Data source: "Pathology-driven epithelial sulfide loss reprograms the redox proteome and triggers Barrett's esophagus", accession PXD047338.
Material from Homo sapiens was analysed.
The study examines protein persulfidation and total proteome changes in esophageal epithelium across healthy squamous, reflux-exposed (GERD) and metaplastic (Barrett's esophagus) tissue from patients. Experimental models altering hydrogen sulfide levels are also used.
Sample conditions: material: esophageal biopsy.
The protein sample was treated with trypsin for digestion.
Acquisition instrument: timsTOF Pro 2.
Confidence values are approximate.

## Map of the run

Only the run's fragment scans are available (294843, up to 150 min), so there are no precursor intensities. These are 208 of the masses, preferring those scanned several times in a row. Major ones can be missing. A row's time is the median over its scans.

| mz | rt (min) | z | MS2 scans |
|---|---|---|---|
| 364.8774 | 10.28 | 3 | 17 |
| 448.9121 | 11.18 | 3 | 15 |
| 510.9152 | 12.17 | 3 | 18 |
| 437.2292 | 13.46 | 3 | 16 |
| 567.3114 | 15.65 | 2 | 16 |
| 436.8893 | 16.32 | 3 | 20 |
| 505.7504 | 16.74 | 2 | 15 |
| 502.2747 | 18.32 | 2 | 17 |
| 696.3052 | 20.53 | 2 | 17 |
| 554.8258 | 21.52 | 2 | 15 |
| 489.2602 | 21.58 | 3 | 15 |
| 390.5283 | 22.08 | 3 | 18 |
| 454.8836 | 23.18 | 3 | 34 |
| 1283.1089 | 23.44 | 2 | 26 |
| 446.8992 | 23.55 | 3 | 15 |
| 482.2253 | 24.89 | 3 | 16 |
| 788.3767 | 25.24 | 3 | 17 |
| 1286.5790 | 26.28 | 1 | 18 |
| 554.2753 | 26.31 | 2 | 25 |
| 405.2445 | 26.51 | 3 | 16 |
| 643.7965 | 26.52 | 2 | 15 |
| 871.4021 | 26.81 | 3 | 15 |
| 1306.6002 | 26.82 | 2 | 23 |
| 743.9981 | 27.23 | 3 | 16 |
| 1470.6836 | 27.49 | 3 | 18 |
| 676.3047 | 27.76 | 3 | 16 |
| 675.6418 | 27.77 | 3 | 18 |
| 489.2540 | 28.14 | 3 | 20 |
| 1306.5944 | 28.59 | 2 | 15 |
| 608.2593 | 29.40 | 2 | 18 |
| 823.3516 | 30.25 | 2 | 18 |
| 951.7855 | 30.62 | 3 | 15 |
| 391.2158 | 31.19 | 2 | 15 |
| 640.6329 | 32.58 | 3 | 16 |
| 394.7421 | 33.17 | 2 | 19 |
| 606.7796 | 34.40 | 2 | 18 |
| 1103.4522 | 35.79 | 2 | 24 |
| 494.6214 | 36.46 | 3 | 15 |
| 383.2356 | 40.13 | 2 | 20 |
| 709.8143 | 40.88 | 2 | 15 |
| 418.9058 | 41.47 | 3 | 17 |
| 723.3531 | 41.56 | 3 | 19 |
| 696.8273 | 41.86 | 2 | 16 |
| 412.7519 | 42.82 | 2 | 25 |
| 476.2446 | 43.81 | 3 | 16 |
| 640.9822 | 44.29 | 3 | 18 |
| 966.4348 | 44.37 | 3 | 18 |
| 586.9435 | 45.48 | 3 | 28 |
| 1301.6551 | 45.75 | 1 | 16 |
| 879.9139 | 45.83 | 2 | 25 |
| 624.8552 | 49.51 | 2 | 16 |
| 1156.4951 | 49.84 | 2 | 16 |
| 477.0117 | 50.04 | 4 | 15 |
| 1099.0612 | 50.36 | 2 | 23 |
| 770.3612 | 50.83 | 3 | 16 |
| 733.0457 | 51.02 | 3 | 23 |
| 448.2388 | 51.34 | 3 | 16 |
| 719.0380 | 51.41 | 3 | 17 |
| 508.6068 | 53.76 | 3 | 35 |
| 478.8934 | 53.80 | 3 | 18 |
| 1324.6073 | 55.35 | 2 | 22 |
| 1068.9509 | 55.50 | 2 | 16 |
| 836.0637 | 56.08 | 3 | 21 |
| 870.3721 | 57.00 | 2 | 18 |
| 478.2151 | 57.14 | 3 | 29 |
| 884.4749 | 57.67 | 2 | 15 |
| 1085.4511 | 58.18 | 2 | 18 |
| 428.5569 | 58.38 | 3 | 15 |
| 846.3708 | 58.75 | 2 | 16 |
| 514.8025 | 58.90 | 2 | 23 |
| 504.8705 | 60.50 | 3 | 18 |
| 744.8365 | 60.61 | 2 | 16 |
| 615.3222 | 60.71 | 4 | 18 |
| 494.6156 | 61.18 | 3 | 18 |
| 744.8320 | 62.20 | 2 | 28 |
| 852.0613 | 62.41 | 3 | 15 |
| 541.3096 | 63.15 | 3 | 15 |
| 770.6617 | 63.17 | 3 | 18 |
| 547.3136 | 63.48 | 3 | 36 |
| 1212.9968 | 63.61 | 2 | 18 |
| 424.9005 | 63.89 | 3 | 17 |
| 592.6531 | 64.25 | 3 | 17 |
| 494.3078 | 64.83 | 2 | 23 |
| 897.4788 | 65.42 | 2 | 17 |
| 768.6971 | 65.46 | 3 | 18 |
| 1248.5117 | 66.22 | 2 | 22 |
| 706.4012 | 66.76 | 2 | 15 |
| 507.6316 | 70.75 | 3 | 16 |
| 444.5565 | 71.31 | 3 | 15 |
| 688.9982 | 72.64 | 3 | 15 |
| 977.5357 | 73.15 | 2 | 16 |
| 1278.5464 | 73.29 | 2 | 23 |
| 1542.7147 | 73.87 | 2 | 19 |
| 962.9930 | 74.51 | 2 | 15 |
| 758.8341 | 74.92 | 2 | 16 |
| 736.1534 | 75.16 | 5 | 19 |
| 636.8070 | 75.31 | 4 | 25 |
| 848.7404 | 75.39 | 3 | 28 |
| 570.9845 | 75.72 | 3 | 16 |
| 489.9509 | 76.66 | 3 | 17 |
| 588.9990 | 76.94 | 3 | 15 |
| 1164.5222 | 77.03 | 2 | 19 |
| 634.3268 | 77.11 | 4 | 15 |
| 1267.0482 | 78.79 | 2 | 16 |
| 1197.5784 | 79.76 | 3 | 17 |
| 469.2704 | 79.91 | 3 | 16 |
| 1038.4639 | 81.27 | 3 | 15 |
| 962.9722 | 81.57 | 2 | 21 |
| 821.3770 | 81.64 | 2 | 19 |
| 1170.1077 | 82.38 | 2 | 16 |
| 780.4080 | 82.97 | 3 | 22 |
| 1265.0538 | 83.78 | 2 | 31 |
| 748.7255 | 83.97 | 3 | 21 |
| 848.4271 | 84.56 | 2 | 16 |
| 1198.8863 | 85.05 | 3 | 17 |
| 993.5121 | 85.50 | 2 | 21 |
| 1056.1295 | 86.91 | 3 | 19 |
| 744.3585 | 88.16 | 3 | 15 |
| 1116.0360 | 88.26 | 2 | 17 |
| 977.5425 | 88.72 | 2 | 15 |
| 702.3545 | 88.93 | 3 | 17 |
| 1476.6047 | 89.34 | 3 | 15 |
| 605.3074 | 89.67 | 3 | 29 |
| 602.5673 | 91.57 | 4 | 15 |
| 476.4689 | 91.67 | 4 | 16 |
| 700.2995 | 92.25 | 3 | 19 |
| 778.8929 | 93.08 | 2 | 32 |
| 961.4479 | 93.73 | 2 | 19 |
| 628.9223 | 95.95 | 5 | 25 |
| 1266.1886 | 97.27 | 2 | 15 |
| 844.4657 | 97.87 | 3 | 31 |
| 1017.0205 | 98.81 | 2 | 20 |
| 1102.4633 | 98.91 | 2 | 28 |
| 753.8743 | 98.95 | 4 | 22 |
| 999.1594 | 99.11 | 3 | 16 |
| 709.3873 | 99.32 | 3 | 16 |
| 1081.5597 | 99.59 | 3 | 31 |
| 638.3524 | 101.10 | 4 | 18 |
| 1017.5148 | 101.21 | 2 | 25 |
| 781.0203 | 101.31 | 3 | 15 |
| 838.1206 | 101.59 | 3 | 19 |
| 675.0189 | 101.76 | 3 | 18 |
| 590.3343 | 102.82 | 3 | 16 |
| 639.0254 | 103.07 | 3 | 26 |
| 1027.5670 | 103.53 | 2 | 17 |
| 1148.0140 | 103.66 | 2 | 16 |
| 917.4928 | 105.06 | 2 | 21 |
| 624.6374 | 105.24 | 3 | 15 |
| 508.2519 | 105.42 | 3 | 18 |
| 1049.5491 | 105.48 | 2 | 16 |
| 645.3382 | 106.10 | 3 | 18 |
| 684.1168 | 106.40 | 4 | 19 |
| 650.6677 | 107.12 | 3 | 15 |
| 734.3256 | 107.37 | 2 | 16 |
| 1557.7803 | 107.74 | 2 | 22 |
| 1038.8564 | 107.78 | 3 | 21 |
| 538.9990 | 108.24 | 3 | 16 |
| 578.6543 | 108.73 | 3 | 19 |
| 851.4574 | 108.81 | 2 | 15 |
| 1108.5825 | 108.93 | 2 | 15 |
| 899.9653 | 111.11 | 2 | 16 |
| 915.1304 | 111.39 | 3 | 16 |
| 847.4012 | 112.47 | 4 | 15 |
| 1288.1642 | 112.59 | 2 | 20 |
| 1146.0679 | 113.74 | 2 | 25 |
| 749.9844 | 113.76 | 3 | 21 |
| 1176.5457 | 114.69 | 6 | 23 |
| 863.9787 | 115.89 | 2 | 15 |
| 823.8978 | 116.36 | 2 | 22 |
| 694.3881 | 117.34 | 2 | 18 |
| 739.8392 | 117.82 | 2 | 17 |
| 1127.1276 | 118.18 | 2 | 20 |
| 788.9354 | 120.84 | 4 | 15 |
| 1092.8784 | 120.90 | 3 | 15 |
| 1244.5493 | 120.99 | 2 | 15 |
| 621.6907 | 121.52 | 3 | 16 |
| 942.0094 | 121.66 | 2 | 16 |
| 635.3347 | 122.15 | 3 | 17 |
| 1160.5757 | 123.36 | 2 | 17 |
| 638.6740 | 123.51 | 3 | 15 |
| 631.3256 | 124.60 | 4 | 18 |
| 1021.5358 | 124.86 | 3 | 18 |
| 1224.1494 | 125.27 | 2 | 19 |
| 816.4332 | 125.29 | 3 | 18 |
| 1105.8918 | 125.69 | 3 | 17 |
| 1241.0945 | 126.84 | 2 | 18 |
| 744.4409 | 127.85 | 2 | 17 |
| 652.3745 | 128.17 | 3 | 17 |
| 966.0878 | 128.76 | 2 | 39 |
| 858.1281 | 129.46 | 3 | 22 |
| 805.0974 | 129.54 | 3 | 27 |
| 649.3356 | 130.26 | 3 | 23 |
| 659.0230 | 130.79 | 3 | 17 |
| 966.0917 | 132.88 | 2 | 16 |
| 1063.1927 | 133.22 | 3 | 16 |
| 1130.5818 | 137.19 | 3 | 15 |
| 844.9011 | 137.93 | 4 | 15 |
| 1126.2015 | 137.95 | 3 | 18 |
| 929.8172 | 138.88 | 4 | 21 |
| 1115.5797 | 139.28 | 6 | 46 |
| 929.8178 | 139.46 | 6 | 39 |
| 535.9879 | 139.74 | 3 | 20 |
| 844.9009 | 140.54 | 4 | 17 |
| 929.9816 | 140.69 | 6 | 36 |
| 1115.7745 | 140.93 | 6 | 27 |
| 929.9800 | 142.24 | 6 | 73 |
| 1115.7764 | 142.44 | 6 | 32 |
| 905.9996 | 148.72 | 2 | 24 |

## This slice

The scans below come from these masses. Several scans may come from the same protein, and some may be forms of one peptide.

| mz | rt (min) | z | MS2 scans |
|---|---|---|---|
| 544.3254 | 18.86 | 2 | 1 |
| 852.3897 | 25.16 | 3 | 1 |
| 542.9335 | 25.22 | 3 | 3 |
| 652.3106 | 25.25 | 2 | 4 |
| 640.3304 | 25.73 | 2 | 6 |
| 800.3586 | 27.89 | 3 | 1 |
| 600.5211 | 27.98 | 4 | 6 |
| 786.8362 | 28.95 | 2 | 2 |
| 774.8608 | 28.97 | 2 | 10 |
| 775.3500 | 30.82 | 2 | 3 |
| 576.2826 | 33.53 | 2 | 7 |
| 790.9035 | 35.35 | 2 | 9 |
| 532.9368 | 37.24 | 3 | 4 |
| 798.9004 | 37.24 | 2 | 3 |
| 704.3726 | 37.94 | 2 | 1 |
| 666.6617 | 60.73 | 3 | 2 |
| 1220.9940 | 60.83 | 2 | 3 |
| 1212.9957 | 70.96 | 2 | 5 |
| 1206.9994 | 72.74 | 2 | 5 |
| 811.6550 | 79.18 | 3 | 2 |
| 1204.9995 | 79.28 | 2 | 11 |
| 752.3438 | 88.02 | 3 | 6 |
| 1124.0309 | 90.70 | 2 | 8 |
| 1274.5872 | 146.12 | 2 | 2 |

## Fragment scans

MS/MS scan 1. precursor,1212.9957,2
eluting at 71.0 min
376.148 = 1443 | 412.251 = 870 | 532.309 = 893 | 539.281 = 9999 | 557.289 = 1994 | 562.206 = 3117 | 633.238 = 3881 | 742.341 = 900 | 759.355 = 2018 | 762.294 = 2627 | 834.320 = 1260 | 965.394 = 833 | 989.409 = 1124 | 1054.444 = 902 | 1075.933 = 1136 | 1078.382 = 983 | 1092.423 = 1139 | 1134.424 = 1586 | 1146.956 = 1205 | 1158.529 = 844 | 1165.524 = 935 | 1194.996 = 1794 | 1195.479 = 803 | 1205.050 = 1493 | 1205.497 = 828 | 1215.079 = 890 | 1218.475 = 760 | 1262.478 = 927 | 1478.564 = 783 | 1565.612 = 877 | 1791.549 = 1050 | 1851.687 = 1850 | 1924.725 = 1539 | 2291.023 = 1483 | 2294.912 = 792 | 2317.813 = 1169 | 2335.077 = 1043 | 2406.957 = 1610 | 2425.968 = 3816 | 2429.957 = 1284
ID: DNLTLW(ox)TSDTQGDEAEAGEGGEN (tentative)
Protein: 14-3-3 protein zeta/delta (YWHAZ, P63104), if the peptide is right
Peak annotations: 376.148 = y4; 539.281 = b5-H2O; 557.289 = b5; 562.206 = y6; 633.238 = y7; 742.341 = b6-NH3; 759.355 = b6; 762.294 = y8; 1134.424 = y12; 1262.478 = y13; 1478.564 = y15; 1565.612 = y16; 1851.687 = y18-NH3

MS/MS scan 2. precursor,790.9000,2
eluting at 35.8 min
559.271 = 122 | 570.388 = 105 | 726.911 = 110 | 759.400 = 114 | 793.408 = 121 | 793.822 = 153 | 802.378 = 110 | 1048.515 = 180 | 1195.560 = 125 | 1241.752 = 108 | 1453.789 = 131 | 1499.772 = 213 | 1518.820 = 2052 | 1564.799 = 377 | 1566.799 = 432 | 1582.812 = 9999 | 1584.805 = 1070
ID: M(ox)QKEITALAPSTM(ox)K (tentative)
Protein: Actin, cytoplasmic 2 (ACTG1, P63261) (or a close relative), if the peptide is right
Peak annotations: no ion series assigned

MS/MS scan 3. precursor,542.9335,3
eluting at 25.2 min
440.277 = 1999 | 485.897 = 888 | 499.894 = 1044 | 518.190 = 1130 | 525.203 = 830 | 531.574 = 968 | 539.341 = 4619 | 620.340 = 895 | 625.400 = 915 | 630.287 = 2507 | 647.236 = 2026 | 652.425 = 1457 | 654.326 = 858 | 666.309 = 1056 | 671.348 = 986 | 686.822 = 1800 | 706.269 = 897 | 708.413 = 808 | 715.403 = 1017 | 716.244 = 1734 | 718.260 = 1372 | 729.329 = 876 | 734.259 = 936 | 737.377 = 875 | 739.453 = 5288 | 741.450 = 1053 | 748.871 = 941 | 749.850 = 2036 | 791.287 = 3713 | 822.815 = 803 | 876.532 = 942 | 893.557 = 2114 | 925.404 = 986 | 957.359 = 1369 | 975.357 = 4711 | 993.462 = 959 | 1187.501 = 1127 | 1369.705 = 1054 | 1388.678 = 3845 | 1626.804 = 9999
ID: QEYDES(-h2o)GPSIVHRK (doubtful) / QEYD(-h2o)ESGPSIVHRK (doubtful) / QEYDE(-h2o)SGPSIVHRK (doubtful) / QE(-h2o)YDESGPSIVHRK (doubtful)
Protein: Actin, cytoplasmic 2 (ACTG1, P63261) (or a close relative)
Peak annotations (first sequence): 440.277 = y3; 518.190 = b4-H2O; 539.341 = y4; 647.236 = b5-H2O; 652.425 = y5; 706.269 = a6; 716.244 = b6-H2O; 734.259 = b6; 739.453 = y6; 791.287 = b7; 957.359 = b9-H2O; 975.357 = b9; 1187.501 = b11; 1369.705 = y12

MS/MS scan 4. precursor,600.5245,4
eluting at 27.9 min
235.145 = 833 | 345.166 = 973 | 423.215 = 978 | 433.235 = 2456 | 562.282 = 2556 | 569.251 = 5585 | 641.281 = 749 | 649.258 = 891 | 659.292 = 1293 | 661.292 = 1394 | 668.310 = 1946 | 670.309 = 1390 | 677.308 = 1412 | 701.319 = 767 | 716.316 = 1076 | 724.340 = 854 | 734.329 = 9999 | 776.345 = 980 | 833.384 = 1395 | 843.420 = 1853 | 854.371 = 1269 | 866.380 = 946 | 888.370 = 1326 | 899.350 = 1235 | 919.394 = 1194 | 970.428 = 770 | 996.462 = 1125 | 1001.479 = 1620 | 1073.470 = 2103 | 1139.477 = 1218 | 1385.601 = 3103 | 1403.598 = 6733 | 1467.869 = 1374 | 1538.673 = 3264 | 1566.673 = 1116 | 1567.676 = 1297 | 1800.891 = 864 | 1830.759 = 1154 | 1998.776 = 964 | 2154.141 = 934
ID: HQGVM(ox)VGM(diox)GQKDSYVGDEAQSK (doubtful)
Protein: Actin, cytoplasmic 2 (ACTG1, P63261) (or a close relative), if the peptide is right
Peak annotations: 433.235 = y4; 562.282 = y5; 569.251 = b5; 659.292 = y6-H2O; 668.310 = b6; 677.308 = y6; 716.316 = y7-H2O; 734.329 = y7; 833.384 = y8; 866.380 = y16^2; 888.370 = b8; 919.394 = b17^2; 996.462 = y9; 1385.601 = b13-H2O; 1403.598 = b13; 1538.673 = a14; 1566.673 = b14; 1567.676 = b14 13C

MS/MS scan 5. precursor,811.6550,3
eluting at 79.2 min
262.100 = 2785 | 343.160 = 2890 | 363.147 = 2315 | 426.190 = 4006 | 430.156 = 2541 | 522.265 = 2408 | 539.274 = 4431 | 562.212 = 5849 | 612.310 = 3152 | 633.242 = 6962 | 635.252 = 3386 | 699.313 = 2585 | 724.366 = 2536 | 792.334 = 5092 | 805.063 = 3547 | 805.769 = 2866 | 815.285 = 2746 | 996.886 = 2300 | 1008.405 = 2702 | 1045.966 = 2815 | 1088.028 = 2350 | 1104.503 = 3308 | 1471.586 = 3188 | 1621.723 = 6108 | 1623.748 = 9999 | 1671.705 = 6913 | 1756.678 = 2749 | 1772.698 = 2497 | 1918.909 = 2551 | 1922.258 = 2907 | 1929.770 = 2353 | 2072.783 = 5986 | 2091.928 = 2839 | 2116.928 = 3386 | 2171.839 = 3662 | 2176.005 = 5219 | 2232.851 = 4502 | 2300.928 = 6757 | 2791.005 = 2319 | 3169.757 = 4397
ID: DNLTLWTSDTQGDEAEAGEGGEN + an aluminium ion in place of three protons (+23.958 Da) (site open) (tentative)
Protein: 14-3-3 protein zeta/delta (YWHAZ, P63104), if the peptide is right
Peak annotations: 262.100 = y2; 343.160 = b3; 426.190 = b4-H2O; 430.156 = internal QGDE; 539.274 = b5-H2O; 562.212 = y6; 633.242 = y7; 1471.586 = b13; 2072.783 = y20-H2O; 2171.839 = b21; 2300.928 = b22

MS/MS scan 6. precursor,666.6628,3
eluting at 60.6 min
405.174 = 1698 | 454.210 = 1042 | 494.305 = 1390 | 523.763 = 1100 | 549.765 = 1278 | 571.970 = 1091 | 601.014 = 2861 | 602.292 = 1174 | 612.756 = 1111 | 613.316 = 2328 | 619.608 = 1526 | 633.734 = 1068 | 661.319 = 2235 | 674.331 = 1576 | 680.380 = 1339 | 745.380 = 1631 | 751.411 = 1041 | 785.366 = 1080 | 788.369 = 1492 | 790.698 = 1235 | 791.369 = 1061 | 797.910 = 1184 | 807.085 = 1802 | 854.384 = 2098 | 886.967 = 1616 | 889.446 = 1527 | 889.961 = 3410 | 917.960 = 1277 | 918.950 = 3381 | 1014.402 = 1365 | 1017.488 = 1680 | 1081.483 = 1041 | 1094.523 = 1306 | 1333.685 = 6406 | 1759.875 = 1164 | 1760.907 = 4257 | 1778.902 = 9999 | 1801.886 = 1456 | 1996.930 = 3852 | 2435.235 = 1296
ID: YGPSLM(ox)PGGNKEAWPHIK (fairly confident)
Protein: 6-phosphogluconate dehydrogenase, decarboxylating (PGD, P52209)
Peak annotations: 405.174 = b4; 494.305 = y4; 680.380 = y5; 751.411 = y6; 889.446 = y16^2; 917.960 = y17^2; 1333.685 = y12; 1759.875 = y16-H2O

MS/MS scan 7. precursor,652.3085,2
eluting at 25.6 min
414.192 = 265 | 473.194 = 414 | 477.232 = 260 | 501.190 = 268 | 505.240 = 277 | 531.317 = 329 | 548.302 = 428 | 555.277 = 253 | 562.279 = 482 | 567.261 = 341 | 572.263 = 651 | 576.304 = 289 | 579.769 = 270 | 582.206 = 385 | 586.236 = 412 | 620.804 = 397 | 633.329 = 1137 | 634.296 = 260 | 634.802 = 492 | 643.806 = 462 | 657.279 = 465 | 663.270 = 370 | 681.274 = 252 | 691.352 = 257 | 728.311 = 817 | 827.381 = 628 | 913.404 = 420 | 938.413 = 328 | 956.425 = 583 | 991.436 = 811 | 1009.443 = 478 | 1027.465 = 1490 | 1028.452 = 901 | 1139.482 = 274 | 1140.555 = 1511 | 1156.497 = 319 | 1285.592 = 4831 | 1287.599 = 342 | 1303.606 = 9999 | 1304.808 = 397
ID: YLAEVAAGDDKK with an aluminium ion in place of three protons (+23.958 Da); the site is not settled (fairly confident)
Protein: 14-3-3 protein zeta/delta (YWHAZ, P63104)
Peak annotations: 414.192 = y3; 477.232 = b4; 505.240 = y10-H2O^2; 576.304 = b5; 586.236 = y5; 643.806 = p-NH3^2; 657.279 = y6; 728.311 = y7; 827.381 = y8; 938.413 = y9-H2O; 956.425 = y9; 1009.443 = y10-H2O; 1027.465 = y10; 1139.482 = b11-H2O; 1140.555 = y11; 1303.606 = p

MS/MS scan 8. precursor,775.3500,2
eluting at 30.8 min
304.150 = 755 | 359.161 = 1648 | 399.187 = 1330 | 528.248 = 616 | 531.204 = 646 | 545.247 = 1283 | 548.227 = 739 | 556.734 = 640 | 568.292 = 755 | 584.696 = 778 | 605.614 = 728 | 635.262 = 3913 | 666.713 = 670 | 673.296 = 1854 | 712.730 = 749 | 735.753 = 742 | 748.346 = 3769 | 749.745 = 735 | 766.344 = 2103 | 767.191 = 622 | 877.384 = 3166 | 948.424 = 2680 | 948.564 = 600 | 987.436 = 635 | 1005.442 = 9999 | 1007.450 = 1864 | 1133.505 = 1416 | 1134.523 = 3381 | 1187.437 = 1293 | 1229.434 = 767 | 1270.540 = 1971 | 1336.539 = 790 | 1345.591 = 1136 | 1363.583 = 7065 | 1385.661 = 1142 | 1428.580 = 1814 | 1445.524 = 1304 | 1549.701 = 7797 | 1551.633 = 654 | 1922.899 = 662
ID: SVTEQGAELSN(deam)EER (fairly confident)
Protein: 14-3-3 protein zeta/delta (YWHAZ, P63104)
Peak annotations: 399.187 = b4-H2O; 531.204 = y4-NH3; 545.247 = b5; 548.227 = y4; 635.262 = y5; 673.296 = y12-H2O^2; 748.346 = y6; 766.344 = p-H2O^2; 877.384 = y7; 948.424 = y8; 987.436 = y9-H2O; 1005.442 = y9; 1133.505 = y10; 1345.591 = y12-H2O; 1363.583 = y12

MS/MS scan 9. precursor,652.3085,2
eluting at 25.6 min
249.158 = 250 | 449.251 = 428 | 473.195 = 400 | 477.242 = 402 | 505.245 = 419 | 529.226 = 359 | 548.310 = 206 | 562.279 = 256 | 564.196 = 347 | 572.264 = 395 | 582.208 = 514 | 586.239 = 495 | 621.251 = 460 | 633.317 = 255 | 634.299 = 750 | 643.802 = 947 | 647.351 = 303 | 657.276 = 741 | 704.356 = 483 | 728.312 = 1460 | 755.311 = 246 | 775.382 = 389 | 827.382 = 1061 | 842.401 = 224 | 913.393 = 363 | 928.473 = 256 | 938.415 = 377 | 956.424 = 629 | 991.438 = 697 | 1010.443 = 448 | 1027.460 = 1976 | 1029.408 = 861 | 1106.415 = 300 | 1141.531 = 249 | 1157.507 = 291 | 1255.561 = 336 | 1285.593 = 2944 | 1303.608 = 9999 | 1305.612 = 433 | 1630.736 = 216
The same precursor as scan 7 and at about the same time. A modification may sit on another residue here, which would move the fragments between the two sites. Recurring here: that scan's y5, y6, y7, y8, y9 and y10.
ID: YLAEVAAGDDKK and an aluminium ion in place of three protons (+23.958 Da), position not fixed by the fragments (fairly confident)
Protein: 14-3-3 protein zeta/delta (YWHAZ, P63104)
Peak annotations: 249.158 = a2; 586.239 = y5; 657.276 = y6; 728.312 = y7; 827.382 = y8; 938.415 = y9-H2O; 956.424 = y9; 1010.443 = y10-NH3; 1027.460 = y10; 1029.408 = b10; 1157.507 = b11; 1303.608 = p

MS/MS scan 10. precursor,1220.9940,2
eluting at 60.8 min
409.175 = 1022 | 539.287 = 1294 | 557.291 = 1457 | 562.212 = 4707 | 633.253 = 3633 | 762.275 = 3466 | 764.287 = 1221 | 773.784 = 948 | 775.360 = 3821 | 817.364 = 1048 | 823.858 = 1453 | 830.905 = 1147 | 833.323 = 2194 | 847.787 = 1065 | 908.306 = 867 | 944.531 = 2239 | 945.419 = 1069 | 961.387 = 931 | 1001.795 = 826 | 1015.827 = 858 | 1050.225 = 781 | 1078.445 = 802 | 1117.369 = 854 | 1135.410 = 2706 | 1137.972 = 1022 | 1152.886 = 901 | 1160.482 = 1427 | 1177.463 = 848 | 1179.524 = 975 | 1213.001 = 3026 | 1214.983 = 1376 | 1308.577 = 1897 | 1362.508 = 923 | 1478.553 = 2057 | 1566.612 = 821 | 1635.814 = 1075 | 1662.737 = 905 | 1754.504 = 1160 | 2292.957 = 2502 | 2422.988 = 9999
ID: DNLTLW(diox)TSDTQGDEAEAGEGGEN (tentative)
Protein: 14-3-3 protein zeta/delta (YWHAZ, P63104), if the peptide is right
Peak annotations: 539.287 = b5-H2O; 557.291 = b5; 562.212 = y6; 633.253 = y7; 762.275 = y8; 775.360 = b6; 833.323 = y9; 945.419 = b8-H2O; 1179.524 = b10; 1478.553 = y15

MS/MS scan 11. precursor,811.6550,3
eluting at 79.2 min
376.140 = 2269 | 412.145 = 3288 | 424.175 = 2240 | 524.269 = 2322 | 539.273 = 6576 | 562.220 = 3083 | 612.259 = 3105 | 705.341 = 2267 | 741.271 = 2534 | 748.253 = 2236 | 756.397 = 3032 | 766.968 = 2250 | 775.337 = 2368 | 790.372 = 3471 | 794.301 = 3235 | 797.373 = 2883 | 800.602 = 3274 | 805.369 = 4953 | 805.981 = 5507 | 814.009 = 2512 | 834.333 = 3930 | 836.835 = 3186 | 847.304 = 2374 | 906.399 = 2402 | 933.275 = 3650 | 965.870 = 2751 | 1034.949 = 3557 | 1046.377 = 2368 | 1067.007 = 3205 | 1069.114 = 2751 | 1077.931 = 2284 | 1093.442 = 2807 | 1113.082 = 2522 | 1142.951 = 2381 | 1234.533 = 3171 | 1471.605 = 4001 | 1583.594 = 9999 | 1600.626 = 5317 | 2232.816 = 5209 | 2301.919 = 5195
ID: DNLTLWTSDTQGDEAEAGEGGEN, carrying an aluminium ion in place of three protons (+23.958 Da) at an undetermined site (tentative)
Protein: 14-3-3 protein zeta/delta (YWHAZ, P63104), if the peptide is right
Peak annotations: 376.140 = y4; 539.273 = b5-H2O; 562.220 = y6; 805.981 = p-NH3^3; 1471.605 = b13; 1583.594 = b14-NH3; 1600.626 = b14

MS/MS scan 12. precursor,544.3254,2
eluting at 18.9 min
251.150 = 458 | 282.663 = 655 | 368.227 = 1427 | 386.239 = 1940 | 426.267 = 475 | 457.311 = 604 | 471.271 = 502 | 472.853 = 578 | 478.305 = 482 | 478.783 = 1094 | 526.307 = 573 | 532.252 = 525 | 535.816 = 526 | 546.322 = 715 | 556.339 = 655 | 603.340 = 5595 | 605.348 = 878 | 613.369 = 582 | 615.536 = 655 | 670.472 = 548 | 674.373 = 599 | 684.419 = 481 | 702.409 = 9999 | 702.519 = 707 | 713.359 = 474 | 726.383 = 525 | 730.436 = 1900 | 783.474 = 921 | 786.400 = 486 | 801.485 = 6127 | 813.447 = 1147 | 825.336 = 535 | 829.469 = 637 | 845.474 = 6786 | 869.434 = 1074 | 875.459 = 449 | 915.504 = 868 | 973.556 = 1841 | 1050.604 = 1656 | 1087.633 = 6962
ID: GTKVVGAQSLK (confident)
Protein: 6-phosphogluconate dehydrogenase, decarboxylating (PGD, P52209)
Peak annotations: 368.227 = b4-H2O; 386.239 = b4; 471.271 = b10^2; 535.816 = p-NH3^2; 546.322 = y5; 603.340 = y6; 613.369 = b7; 702.409 = y7; 783.474 = y8-H2O; 801.485 = y8

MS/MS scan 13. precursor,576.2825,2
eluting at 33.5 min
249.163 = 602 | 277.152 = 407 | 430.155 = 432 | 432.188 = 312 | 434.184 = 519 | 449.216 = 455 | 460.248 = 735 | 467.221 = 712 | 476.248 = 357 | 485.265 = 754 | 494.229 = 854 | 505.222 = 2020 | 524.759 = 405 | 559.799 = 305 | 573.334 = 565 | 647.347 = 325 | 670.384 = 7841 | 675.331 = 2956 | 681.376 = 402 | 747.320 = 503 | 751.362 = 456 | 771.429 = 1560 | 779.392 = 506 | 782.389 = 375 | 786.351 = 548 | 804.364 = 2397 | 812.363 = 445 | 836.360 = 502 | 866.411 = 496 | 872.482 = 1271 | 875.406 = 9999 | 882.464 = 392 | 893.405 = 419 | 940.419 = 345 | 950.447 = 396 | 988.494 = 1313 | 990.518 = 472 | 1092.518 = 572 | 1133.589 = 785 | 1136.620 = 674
Against scan 7, the neutral mass is about 152.05 Da lighter. Moved by the same mass: scan 7's y5 to 434.184 (y4 here), y6 to 505.222 (y5 here), y8 to 675.331 (y7 here), y9 to 804.364 (y8 here), y10 to 875.406 (y9 here).
ID: YLAEVAAGDDK (confident)
Protein: 14-3-3 protein zeta/delta (YWHAZ, P63104)
Peak annotations: 249.163 = a2; 277.152 = b2; 434.184 = y4; 505.222 = y5; 647.347 = b6; 675.331 = y7; 786.351 = y8-H2O; 804.364 = y8; 875.406 = y9; 988.494 = y10

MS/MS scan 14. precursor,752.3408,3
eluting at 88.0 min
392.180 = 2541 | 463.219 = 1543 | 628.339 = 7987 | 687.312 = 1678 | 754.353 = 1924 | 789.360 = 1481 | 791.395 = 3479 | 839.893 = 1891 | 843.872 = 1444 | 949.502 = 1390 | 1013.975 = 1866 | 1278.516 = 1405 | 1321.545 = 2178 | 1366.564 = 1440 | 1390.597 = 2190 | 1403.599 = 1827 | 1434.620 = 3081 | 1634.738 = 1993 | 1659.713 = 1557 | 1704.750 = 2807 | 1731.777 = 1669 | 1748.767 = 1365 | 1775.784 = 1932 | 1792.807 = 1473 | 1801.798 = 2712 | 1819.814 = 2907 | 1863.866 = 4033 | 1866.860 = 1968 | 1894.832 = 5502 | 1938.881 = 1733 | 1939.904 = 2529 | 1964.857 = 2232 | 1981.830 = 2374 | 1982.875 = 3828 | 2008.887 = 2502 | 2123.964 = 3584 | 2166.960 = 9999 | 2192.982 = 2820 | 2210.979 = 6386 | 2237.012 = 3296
ID: no reliable match

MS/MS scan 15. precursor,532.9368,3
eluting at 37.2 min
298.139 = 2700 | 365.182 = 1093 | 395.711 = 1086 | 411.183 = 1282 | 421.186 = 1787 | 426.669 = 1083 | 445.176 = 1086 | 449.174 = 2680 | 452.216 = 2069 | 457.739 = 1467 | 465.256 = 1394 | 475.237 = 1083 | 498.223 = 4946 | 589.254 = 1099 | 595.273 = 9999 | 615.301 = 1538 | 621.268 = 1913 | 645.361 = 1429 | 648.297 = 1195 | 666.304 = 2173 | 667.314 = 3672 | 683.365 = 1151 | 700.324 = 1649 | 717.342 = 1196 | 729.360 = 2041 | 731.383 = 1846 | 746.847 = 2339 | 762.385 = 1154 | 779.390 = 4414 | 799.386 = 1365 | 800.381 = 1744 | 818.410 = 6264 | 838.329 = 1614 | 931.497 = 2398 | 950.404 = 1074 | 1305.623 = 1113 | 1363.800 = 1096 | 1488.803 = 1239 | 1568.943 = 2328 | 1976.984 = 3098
ID: M(ox)QKEITALAPSTM(diox)K (tentative)
Protein: Actin, cytoplasmic 2 (ACTG1, P63261) (or a close relative), if the peptide is right
Peak annotations: 298.139 = y5^2; 365.182 = b6-H2O^2; 411.183 = y3; 457.739 = b8-NH3^2; 498.223 = y4; 595.273 = y5; 648.297 = y6-H2O; 666.304 = y6; 683.365 = b6-CH4SO; 717.342 = b13-NH3^2; 729.360 = b6-H2O; 762.385 = y7-NH3; 779.390 = y7; 800.381 = b7-H2O; 818.410 = b7; 931.497 = b8

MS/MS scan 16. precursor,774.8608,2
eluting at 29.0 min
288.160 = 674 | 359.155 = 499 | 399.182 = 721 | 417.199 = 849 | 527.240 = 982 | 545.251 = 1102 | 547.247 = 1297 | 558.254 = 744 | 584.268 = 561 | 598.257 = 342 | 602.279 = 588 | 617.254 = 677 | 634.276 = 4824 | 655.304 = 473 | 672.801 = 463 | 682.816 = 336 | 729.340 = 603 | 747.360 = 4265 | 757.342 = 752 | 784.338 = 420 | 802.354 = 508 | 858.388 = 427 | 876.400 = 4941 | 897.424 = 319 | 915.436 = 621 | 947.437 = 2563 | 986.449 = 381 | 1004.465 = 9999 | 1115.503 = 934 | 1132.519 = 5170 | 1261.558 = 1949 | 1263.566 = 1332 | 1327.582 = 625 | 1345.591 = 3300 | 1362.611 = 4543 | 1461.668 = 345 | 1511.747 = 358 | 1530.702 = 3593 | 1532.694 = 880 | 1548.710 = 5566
Against scan 8, the neutral mass is about 0.98 Da lighter. The peaks in common include that scan's b5. Moved by the same mass: that scan's y4 to 547.247, y5 to 634.276, y6 to 747.360, y7 to 876.400, y8 to 947.437.
ID: SVTEQGAELSNEER (confident)
Protein: 14-3-3 protein zeta/delta (YWHAZ, P63104)
Peak annotations: 359.155 = internal TEQ; 399.182 = b4-H2O; 417.199 = b4; 527.240 = b5-H2O; 545.251 = b5; 547.247 = y4; 558.254 = y10-NH3^2; 584.268 = b6-H2O; 602.279 = b6; 617.254 = y5-NH3; 634.276 = y5; 655.304 = b7-H2O; 672.801 = y12-H2O^2; 729.340 = y6-H2O; 747.360 = y6; 784.338 = b8-H2O; 802.354 = b8; 858.388 = y7-H2O; 876.400 = y7; 897.424 = b9-H2O; 915.436 = b9; 947.437 = y8; 986.449 = y9-H2O; 1004.465 = y9; 1115.503 = y10-NH3; 1132.519 = y10; 1261.558 = y11; 1345.591 = y12-NH3; 1362.611 = y12; 1461.668 = y13; 1548.710 = p

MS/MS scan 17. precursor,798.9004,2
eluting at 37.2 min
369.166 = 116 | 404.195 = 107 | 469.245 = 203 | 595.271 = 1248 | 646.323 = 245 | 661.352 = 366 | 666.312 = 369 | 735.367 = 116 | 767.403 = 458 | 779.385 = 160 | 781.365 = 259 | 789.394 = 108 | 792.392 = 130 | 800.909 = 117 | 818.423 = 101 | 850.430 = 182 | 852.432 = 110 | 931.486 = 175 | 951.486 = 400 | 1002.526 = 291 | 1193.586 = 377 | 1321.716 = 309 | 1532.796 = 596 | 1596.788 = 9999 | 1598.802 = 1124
ID: M(ox)QKEITALAPSTM(diox)K (fairly confident)
Protein: Actin, cytoplasmic 2 (ACTG1, P63261) (or a close relative)
Peak annotations: 404.195 = b3; 595.271 = y5; 646.323 = b5; 661.352 = y12^2; 666.312 = y6; 779.385 = y7; 850.430 = y8; 931.486 = b8; 951.486 = y9; 1002.526 = b9; 1193.586 = y11; 1321.716 = y12; 1596.788 = p

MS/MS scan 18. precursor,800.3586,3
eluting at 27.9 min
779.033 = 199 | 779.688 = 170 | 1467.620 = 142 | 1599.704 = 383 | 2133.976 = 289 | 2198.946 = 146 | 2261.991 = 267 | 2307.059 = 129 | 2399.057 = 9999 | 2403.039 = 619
ID: HQGVM(diox)VGM(ox)GQKDSYVGDEAQSK (doubtful)
Protein: Actin, cytoplasmic 2 (ACTG1, P63261) (or a close relative), if the peptide is right
Peak annotations: 2133.976 = y20; 2261.991 = y21; 2399.057 = p

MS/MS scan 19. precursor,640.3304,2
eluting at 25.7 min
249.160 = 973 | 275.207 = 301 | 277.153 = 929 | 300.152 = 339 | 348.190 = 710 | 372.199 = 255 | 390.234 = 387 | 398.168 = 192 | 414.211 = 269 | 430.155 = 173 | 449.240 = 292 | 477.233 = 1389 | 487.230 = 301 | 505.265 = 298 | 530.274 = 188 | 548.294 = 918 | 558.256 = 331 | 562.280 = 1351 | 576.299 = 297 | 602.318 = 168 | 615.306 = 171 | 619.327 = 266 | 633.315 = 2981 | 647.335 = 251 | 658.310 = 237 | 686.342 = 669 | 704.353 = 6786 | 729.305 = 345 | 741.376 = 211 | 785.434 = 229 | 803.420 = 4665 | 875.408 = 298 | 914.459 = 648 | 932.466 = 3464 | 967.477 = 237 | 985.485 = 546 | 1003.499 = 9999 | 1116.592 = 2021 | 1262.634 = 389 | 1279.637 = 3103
Against scan 7, the neutral mass is about 23.96 Da lighter. Recurring here: scan 7's b4 and b5. Moved by the same mass: scan 7's y3 to 390.234, y5 to 562.280, y6 to 633.315, y7 to 704.353, y8 to 803.420.
ID: YLAEVAAGDDKK (confident)
Protein: 14-3-3 protein zeta/delta (YWHAZ, P63104)
Peak annotations: 249.160 = a2; 275.207 = y2; 277.153 = b2; 300.152 = internal AEV; 348.190 = b3; 390.234 = y3; 449.240 = a4; 477.233 = b4; 505.265 = y4; 562.280 = y5; 576.299 = b5; 615.306 = y6-H2O; 633.315 = y6; 647.335 = b6; 686.342 = y7-H2O; 704.353 = y7; 803.420 = y8; 914.459 = y9-H2O; 932.466 = y9; 985.485 = y10-H2O; 1003.499 = y10; 1116.592 = y11

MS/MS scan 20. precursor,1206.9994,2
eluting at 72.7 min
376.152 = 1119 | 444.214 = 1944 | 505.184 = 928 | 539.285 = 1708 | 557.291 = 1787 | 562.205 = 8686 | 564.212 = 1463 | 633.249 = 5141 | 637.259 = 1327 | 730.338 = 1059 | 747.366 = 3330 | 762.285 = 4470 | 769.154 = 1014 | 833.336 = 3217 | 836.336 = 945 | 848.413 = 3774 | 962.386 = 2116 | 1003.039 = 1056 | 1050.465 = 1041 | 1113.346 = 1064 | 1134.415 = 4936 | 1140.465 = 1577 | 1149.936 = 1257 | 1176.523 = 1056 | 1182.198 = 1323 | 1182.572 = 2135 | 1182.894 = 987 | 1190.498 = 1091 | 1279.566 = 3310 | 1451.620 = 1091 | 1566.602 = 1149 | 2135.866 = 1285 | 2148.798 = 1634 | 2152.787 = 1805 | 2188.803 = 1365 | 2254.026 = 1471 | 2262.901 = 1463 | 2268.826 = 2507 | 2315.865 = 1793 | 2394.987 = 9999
ID: DNLTLW(kyn)TSDTQGDEAEAGEGGEN (fairly confident)
Protein: 14-3-3 protein zeta/delta (YWHAZ, P63104)
Peak annotations: 376.152 = y4; 444.214 = b4; 505.184 = y5; 539.285 = b5-H2O; 557.291 = b5; 562.205 = y6; 633.249 = y7; 730.338 = b6-NH3; 747.366 = b6; 762.285 = y8; 833.336 = y9; 848.413 = b7; 962.386 = y10; 1050.465 = b9; 1134.415 = y12; 1279.566 = b11; 1451.620 = b13; 2262.901 = b22-H2O

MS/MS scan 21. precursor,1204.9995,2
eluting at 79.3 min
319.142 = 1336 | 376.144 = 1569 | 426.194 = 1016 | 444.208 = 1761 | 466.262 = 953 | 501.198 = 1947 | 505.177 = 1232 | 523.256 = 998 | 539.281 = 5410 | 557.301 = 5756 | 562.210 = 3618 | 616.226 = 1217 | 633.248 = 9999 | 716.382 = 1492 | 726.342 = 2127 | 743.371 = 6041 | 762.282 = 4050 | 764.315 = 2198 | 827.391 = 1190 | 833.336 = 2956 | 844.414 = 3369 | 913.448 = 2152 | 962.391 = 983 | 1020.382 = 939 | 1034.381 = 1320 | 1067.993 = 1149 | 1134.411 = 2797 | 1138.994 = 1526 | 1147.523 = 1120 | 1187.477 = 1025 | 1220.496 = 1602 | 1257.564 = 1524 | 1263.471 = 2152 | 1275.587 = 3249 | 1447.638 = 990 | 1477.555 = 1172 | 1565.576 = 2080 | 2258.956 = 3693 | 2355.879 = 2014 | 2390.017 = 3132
Compared with scan 20, the neutral mass is about 4.00 Da lighter. Shared peaks include that scan's b4, b5, y4, y6, y7, y8, y9 and y12. Shifted by that mass: that scan's b6 to 743.371, b7 to 844.414, b11 to 1275.587, b13 to 1447.638.
ID: DNLTLWTSDTQGDEAEAGEGGEN (confident)
Protein: 14-3-3 protein zeta/delta (YWHAZ, P63104)
Peak annotations: 376.144 = y4; 426.194 = b4-H2O; 444.208 = b4; 539.281 = b5-H2O; 557.301 = b5; 562.210 = y6; 616.226 = y7-NH3; 633.248 = y7; 726.342 = b6-NH3; 743.371 = b6; 762.282 = y8; 827.391 = b7-NH3; 833.336 = y9; 844.414 = b7; 913.448 = b8-H2O; 1134.411 = y12; 1147.523 = b10; 1257.564 = b11-H2O; 1275.587 = b11; 1447.638 = b13; 1565.576 = y16; 2258.956 = b22-H2O

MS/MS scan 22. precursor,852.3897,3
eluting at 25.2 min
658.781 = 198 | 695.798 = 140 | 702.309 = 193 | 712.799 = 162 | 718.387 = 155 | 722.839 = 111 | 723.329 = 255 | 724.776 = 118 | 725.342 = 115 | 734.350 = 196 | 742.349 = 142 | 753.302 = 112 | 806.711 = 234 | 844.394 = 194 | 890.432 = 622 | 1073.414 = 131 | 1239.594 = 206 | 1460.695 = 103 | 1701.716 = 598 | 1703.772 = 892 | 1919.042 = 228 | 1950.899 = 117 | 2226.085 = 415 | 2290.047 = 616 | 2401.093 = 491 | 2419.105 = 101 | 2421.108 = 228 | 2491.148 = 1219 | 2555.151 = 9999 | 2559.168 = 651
ID: HQGVM(ox)VGM(diox)GQKDSYVGDEAQSKR (doubtful)
Protein: Actin, cytoplasmic 2 (ACTG1, P63261) (or a close relative), if the peptide is right
Peak annotations: 658.781 = b12^2; 702.309 = b13^2; 718.387 = y6; 725.342 = b7; 806.711 = y22^3; 890.432 = y8; 1239.594 = y11; 2290.047 = y21; 2401.093 = y22-NH3; 2555.151 = p

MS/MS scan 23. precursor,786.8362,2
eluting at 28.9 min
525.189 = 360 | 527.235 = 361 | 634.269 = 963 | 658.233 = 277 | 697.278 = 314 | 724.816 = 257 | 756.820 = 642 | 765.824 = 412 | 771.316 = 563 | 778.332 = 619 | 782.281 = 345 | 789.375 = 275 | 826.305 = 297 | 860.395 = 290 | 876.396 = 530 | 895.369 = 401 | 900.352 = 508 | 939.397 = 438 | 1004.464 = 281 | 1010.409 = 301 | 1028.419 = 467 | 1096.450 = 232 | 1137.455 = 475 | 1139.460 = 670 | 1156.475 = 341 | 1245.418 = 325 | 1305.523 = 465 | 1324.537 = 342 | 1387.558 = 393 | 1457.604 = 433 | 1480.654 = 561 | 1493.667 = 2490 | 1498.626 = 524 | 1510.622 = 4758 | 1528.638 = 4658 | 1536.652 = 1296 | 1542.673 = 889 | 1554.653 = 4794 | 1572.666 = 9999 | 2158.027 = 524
ID: SVTEQGAELSNEER + an aluminium ion in place of three protons (+23.958 Da) (site open) (tentative)
Protein: 14-3-3 protein zeta/delta (YWHAZ, P63104), if the peptide is right
Peak annotations: 527.235 = b5-H2O; 634.269 = y5; 778.332 = p-NH3^2; 826.305 = b8; 900.352 = y7; 939.397 = b9; 1010.409 = y9-H2O; 1028.419 = y9; 1139.460 = y10-NH3; 1156.475 = y10; 1572.666 = p

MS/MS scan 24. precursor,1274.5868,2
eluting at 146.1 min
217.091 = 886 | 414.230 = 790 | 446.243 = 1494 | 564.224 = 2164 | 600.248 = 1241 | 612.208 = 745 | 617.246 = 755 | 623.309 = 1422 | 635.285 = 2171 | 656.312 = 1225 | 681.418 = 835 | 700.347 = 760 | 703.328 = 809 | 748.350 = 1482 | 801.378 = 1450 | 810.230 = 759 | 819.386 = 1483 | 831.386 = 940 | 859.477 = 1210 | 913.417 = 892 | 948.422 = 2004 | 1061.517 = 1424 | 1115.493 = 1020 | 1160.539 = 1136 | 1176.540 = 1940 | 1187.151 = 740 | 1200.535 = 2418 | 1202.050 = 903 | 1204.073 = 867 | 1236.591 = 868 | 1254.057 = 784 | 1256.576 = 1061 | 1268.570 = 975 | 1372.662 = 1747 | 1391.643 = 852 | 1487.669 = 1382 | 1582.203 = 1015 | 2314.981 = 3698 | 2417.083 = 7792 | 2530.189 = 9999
ID: TAFDEAIAELDTLSEESYKDSTL (fairly confident)
Protein: 14-3-3 protein zeta/delta (YWHAZ, P63104)
Peak annotations: 564.224 = b5; 748.350 = b7; 801.378 = b8-H2O; 819.386 = b8; 948.422 = b9; 1061.517 = b10; 1176.540 = b11; 1200.535 = b22-NH3^2; 1372.662 = y12; 1487.669 = y13; 2417.083 = b22

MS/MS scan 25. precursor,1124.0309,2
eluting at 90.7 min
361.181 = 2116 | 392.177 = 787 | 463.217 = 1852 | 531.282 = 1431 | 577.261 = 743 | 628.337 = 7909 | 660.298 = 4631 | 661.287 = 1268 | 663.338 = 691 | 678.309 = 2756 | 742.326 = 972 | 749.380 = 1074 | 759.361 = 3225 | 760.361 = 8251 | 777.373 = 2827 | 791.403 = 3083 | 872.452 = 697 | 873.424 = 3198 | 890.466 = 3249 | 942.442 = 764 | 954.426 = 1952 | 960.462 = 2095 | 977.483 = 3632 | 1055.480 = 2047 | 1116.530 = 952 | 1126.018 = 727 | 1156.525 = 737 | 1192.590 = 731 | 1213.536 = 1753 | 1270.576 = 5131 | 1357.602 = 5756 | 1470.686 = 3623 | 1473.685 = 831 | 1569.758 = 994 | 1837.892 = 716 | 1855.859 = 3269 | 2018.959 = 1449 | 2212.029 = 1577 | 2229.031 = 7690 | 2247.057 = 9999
ID: DLYANTVLSGGTTM(diox)YPGIADR (fairly confident)
Protein: Actin, cytoplasmic 2 (ACTG1, P63261) (or a close relative)
Peak annotations: 361.181 = y3; 392.177 = b3; 463.217 = b4; 531.282 = y5; 577.261 = b5; 628.337 = y6; 660.298 = b6-H2O; 661.287 = b6-NH3; 678.309 = b6; 749.380 = a7; 759.361 = b7-H2O; 760.361 = b7-NH3; 777.373 = b7; 791.403 = y7; 872.452 = b8-H2O; 873.424 = b8-NH3; 890.466 = b8; 954.426 = y8; 960.462 = b9-NH3; 977.483 = b9; 1055.480 = y9; 1156.525 = y10; 1192.590 = b12; 1213.536 = y11; 1270.576 = y12; 1357.602 = y13; 1470.686 = y14; 1569.758 = y15; 1837.892 = y18-H2O; 1855.859 = y18; 2018.959 = y19; 2247.057 = p

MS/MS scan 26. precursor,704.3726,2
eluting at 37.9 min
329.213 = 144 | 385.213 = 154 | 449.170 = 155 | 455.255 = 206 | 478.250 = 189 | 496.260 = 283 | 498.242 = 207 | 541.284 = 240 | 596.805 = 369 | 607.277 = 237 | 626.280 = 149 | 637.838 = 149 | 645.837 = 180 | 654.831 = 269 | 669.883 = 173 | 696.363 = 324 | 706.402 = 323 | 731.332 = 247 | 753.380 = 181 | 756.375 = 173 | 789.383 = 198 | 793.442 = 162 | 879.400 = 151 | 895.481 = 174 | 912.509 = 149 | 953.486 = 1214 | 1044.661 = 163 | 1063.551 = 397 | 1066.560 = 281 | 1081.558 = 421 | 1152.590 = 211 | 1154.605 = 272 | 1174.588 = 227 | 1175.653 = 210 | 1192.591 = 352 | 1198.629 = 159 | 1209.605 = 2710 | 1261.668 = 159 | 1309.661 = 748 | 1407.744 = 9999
ID: VVGAQSLKEM(diox)VSK (tentative)
Protein: 6-phosphogluconate dehydrogenase, decarboxylating (PGD, P52209), if the peptide is right
Peak annotations: 455.255 = b5; 541.284 = y9^2; 596.805 = y11-NH3^2; 607.277 = y5-H2O; 645.837 = y12-H2O^2; 753.380 = y6; 895.481 = b9-NH3; 912.509 = b9; 953.486 = y8; 1063.551 = y9-H2O; 1081.558 = y9; 1152.590 = y10; 1192.591 = y11-NH3; 1209.605 = y11; 1261.668 = b12; 1407.744 = p

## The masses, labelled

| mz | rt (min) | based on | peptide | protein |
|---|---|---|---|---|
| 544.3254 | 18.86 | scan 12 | GTKVVGAQSLK | PGD |
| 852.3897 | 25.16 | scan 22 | HQGVM(ox)VGM(diox)GQKDSYVGDEAQSKR (only a guess) | ACTG1 (or a close relative), if the peptide is right |
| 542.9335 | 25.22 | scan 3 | QEYDES(-h2o)GPSIVHRK (site uncertain) | ACTG1 (or a close relative) |
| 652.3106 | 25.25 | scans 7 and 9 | YLAEVAAGDDKK with an aluminium ion in place of three protons (+23.958 Da) (unlocalised) | YWHAZ |
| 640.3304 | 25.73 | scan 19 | YLAEVAAGDDKK | YWHAZ |
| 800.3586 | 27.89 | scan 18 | HQGVM(diox)VGM(ox)GQKDSYVGDEAQSK (only a guess) | ACTG1 (or a close relative), if the peptide is right |
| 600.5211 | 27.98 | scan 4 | HQGVM(ox)VGM(diox)GQKDSYVGDEAQSK (only a guess) | ACTG1 (or a close relative), if the peptide is right |
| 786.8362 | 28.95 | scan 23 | SVTEQGAELSNEER, carrying an aluminium ion in place of three protons (+23.958 Da) at an undetermined site (only a guess) | YWHAZ, if the peptide is right |
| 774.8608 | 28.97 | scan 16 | SVTEQGAELSNEER | YWHAZ |
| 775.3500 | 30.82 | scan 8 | SVTEQGAELSN(deam)EER | YWHAZ |
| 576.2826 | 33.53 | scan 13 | YLAEVAAGDDK | YWHAZ |
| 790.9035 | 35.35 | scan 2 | M(ox)QKEITALAPSTM(ox)K (uncertain) | ACTG1 (or a close relative), if the peptide is right |
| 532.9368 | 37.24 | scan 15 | M(ox)QKEITALAPSTM(diox)K (only a guess) | ACTG1 (or a close relative), if the peptide is right |
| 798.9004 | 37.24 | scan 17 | M(ox)QKEITALAPSTM(diox)K | ACTG1 (or a close relative) |
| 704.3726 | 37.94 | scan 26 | VVGAQSLKEM(diox)VSK (uncertain) | PGD, if the peptide is right |
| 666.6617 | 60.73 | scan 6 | YGPSLM(ox)PGGNKEAWPHIK | PGD |
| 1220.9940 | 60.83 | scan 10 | DNLTLW(diox)TSDTQGDEAEAGEGGEN (only a guess) | YWHAZ, if the peptide is right |
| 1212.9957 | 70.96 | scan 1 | DNLTLW(ox)TSDTQGDEAEAGEGGEN (only a guess) | YWHAZ, if the peptide is right |
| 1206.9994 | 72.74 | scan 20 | DNLTLW(kyn)TSDTQGDEAEAGEGGEN | YWHAZ |
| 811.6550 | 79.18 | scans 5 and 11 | DNLTLWTSDTQGDEAEAGEGGEN, carrying an aluminium ion in place of three protons (+23.958 Da) at an undetermined site (only a guess) | YWHAZ, if the peptide is right |
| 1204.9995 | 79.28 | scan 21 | DNLTLWTSDTQGDEAEAGEGGEN | YWHAZ |
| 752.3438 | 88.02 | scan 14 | unknown | - |
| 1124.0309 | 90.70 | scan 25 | DLYANTVLSGGTTM(diox)YPGIADR | ACTG1 (or a close relative) |
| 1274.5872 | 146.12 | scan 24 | TAFDEAIAELDTLSEESYKDSTL | YWHAZ |

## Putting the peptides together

- Scans 3, 17 and 25: 3 peptides of Actin, cytoplasmic 2 (ACTG1, P63261). These scans cover residues 292-326 and 360-373 of its 375 residues. Each could also come from a close relative. Scans 2, 4, 15, 18 and 22 may belong here too.
- Scans 6 and 12: 2 peptides of 6-phosphogluconate dehydrogenase, decarboxylating (PGD, P52209). These scans cover residues 49-59 and 137-154 of its 483 residues. Scan 26 may belong here too.
- Scans 7, 8, 9, 13, 16, 19, 20, 21 and 24: 5 peptides of 14-3-3 protein zeta/delta (YWHAZ, P63104). These scans cover residues 28-41, 128-139, 194-216 and 223-245 of its 245 residues. Scans 1, 5, 10, 11 and 23 may belong here too.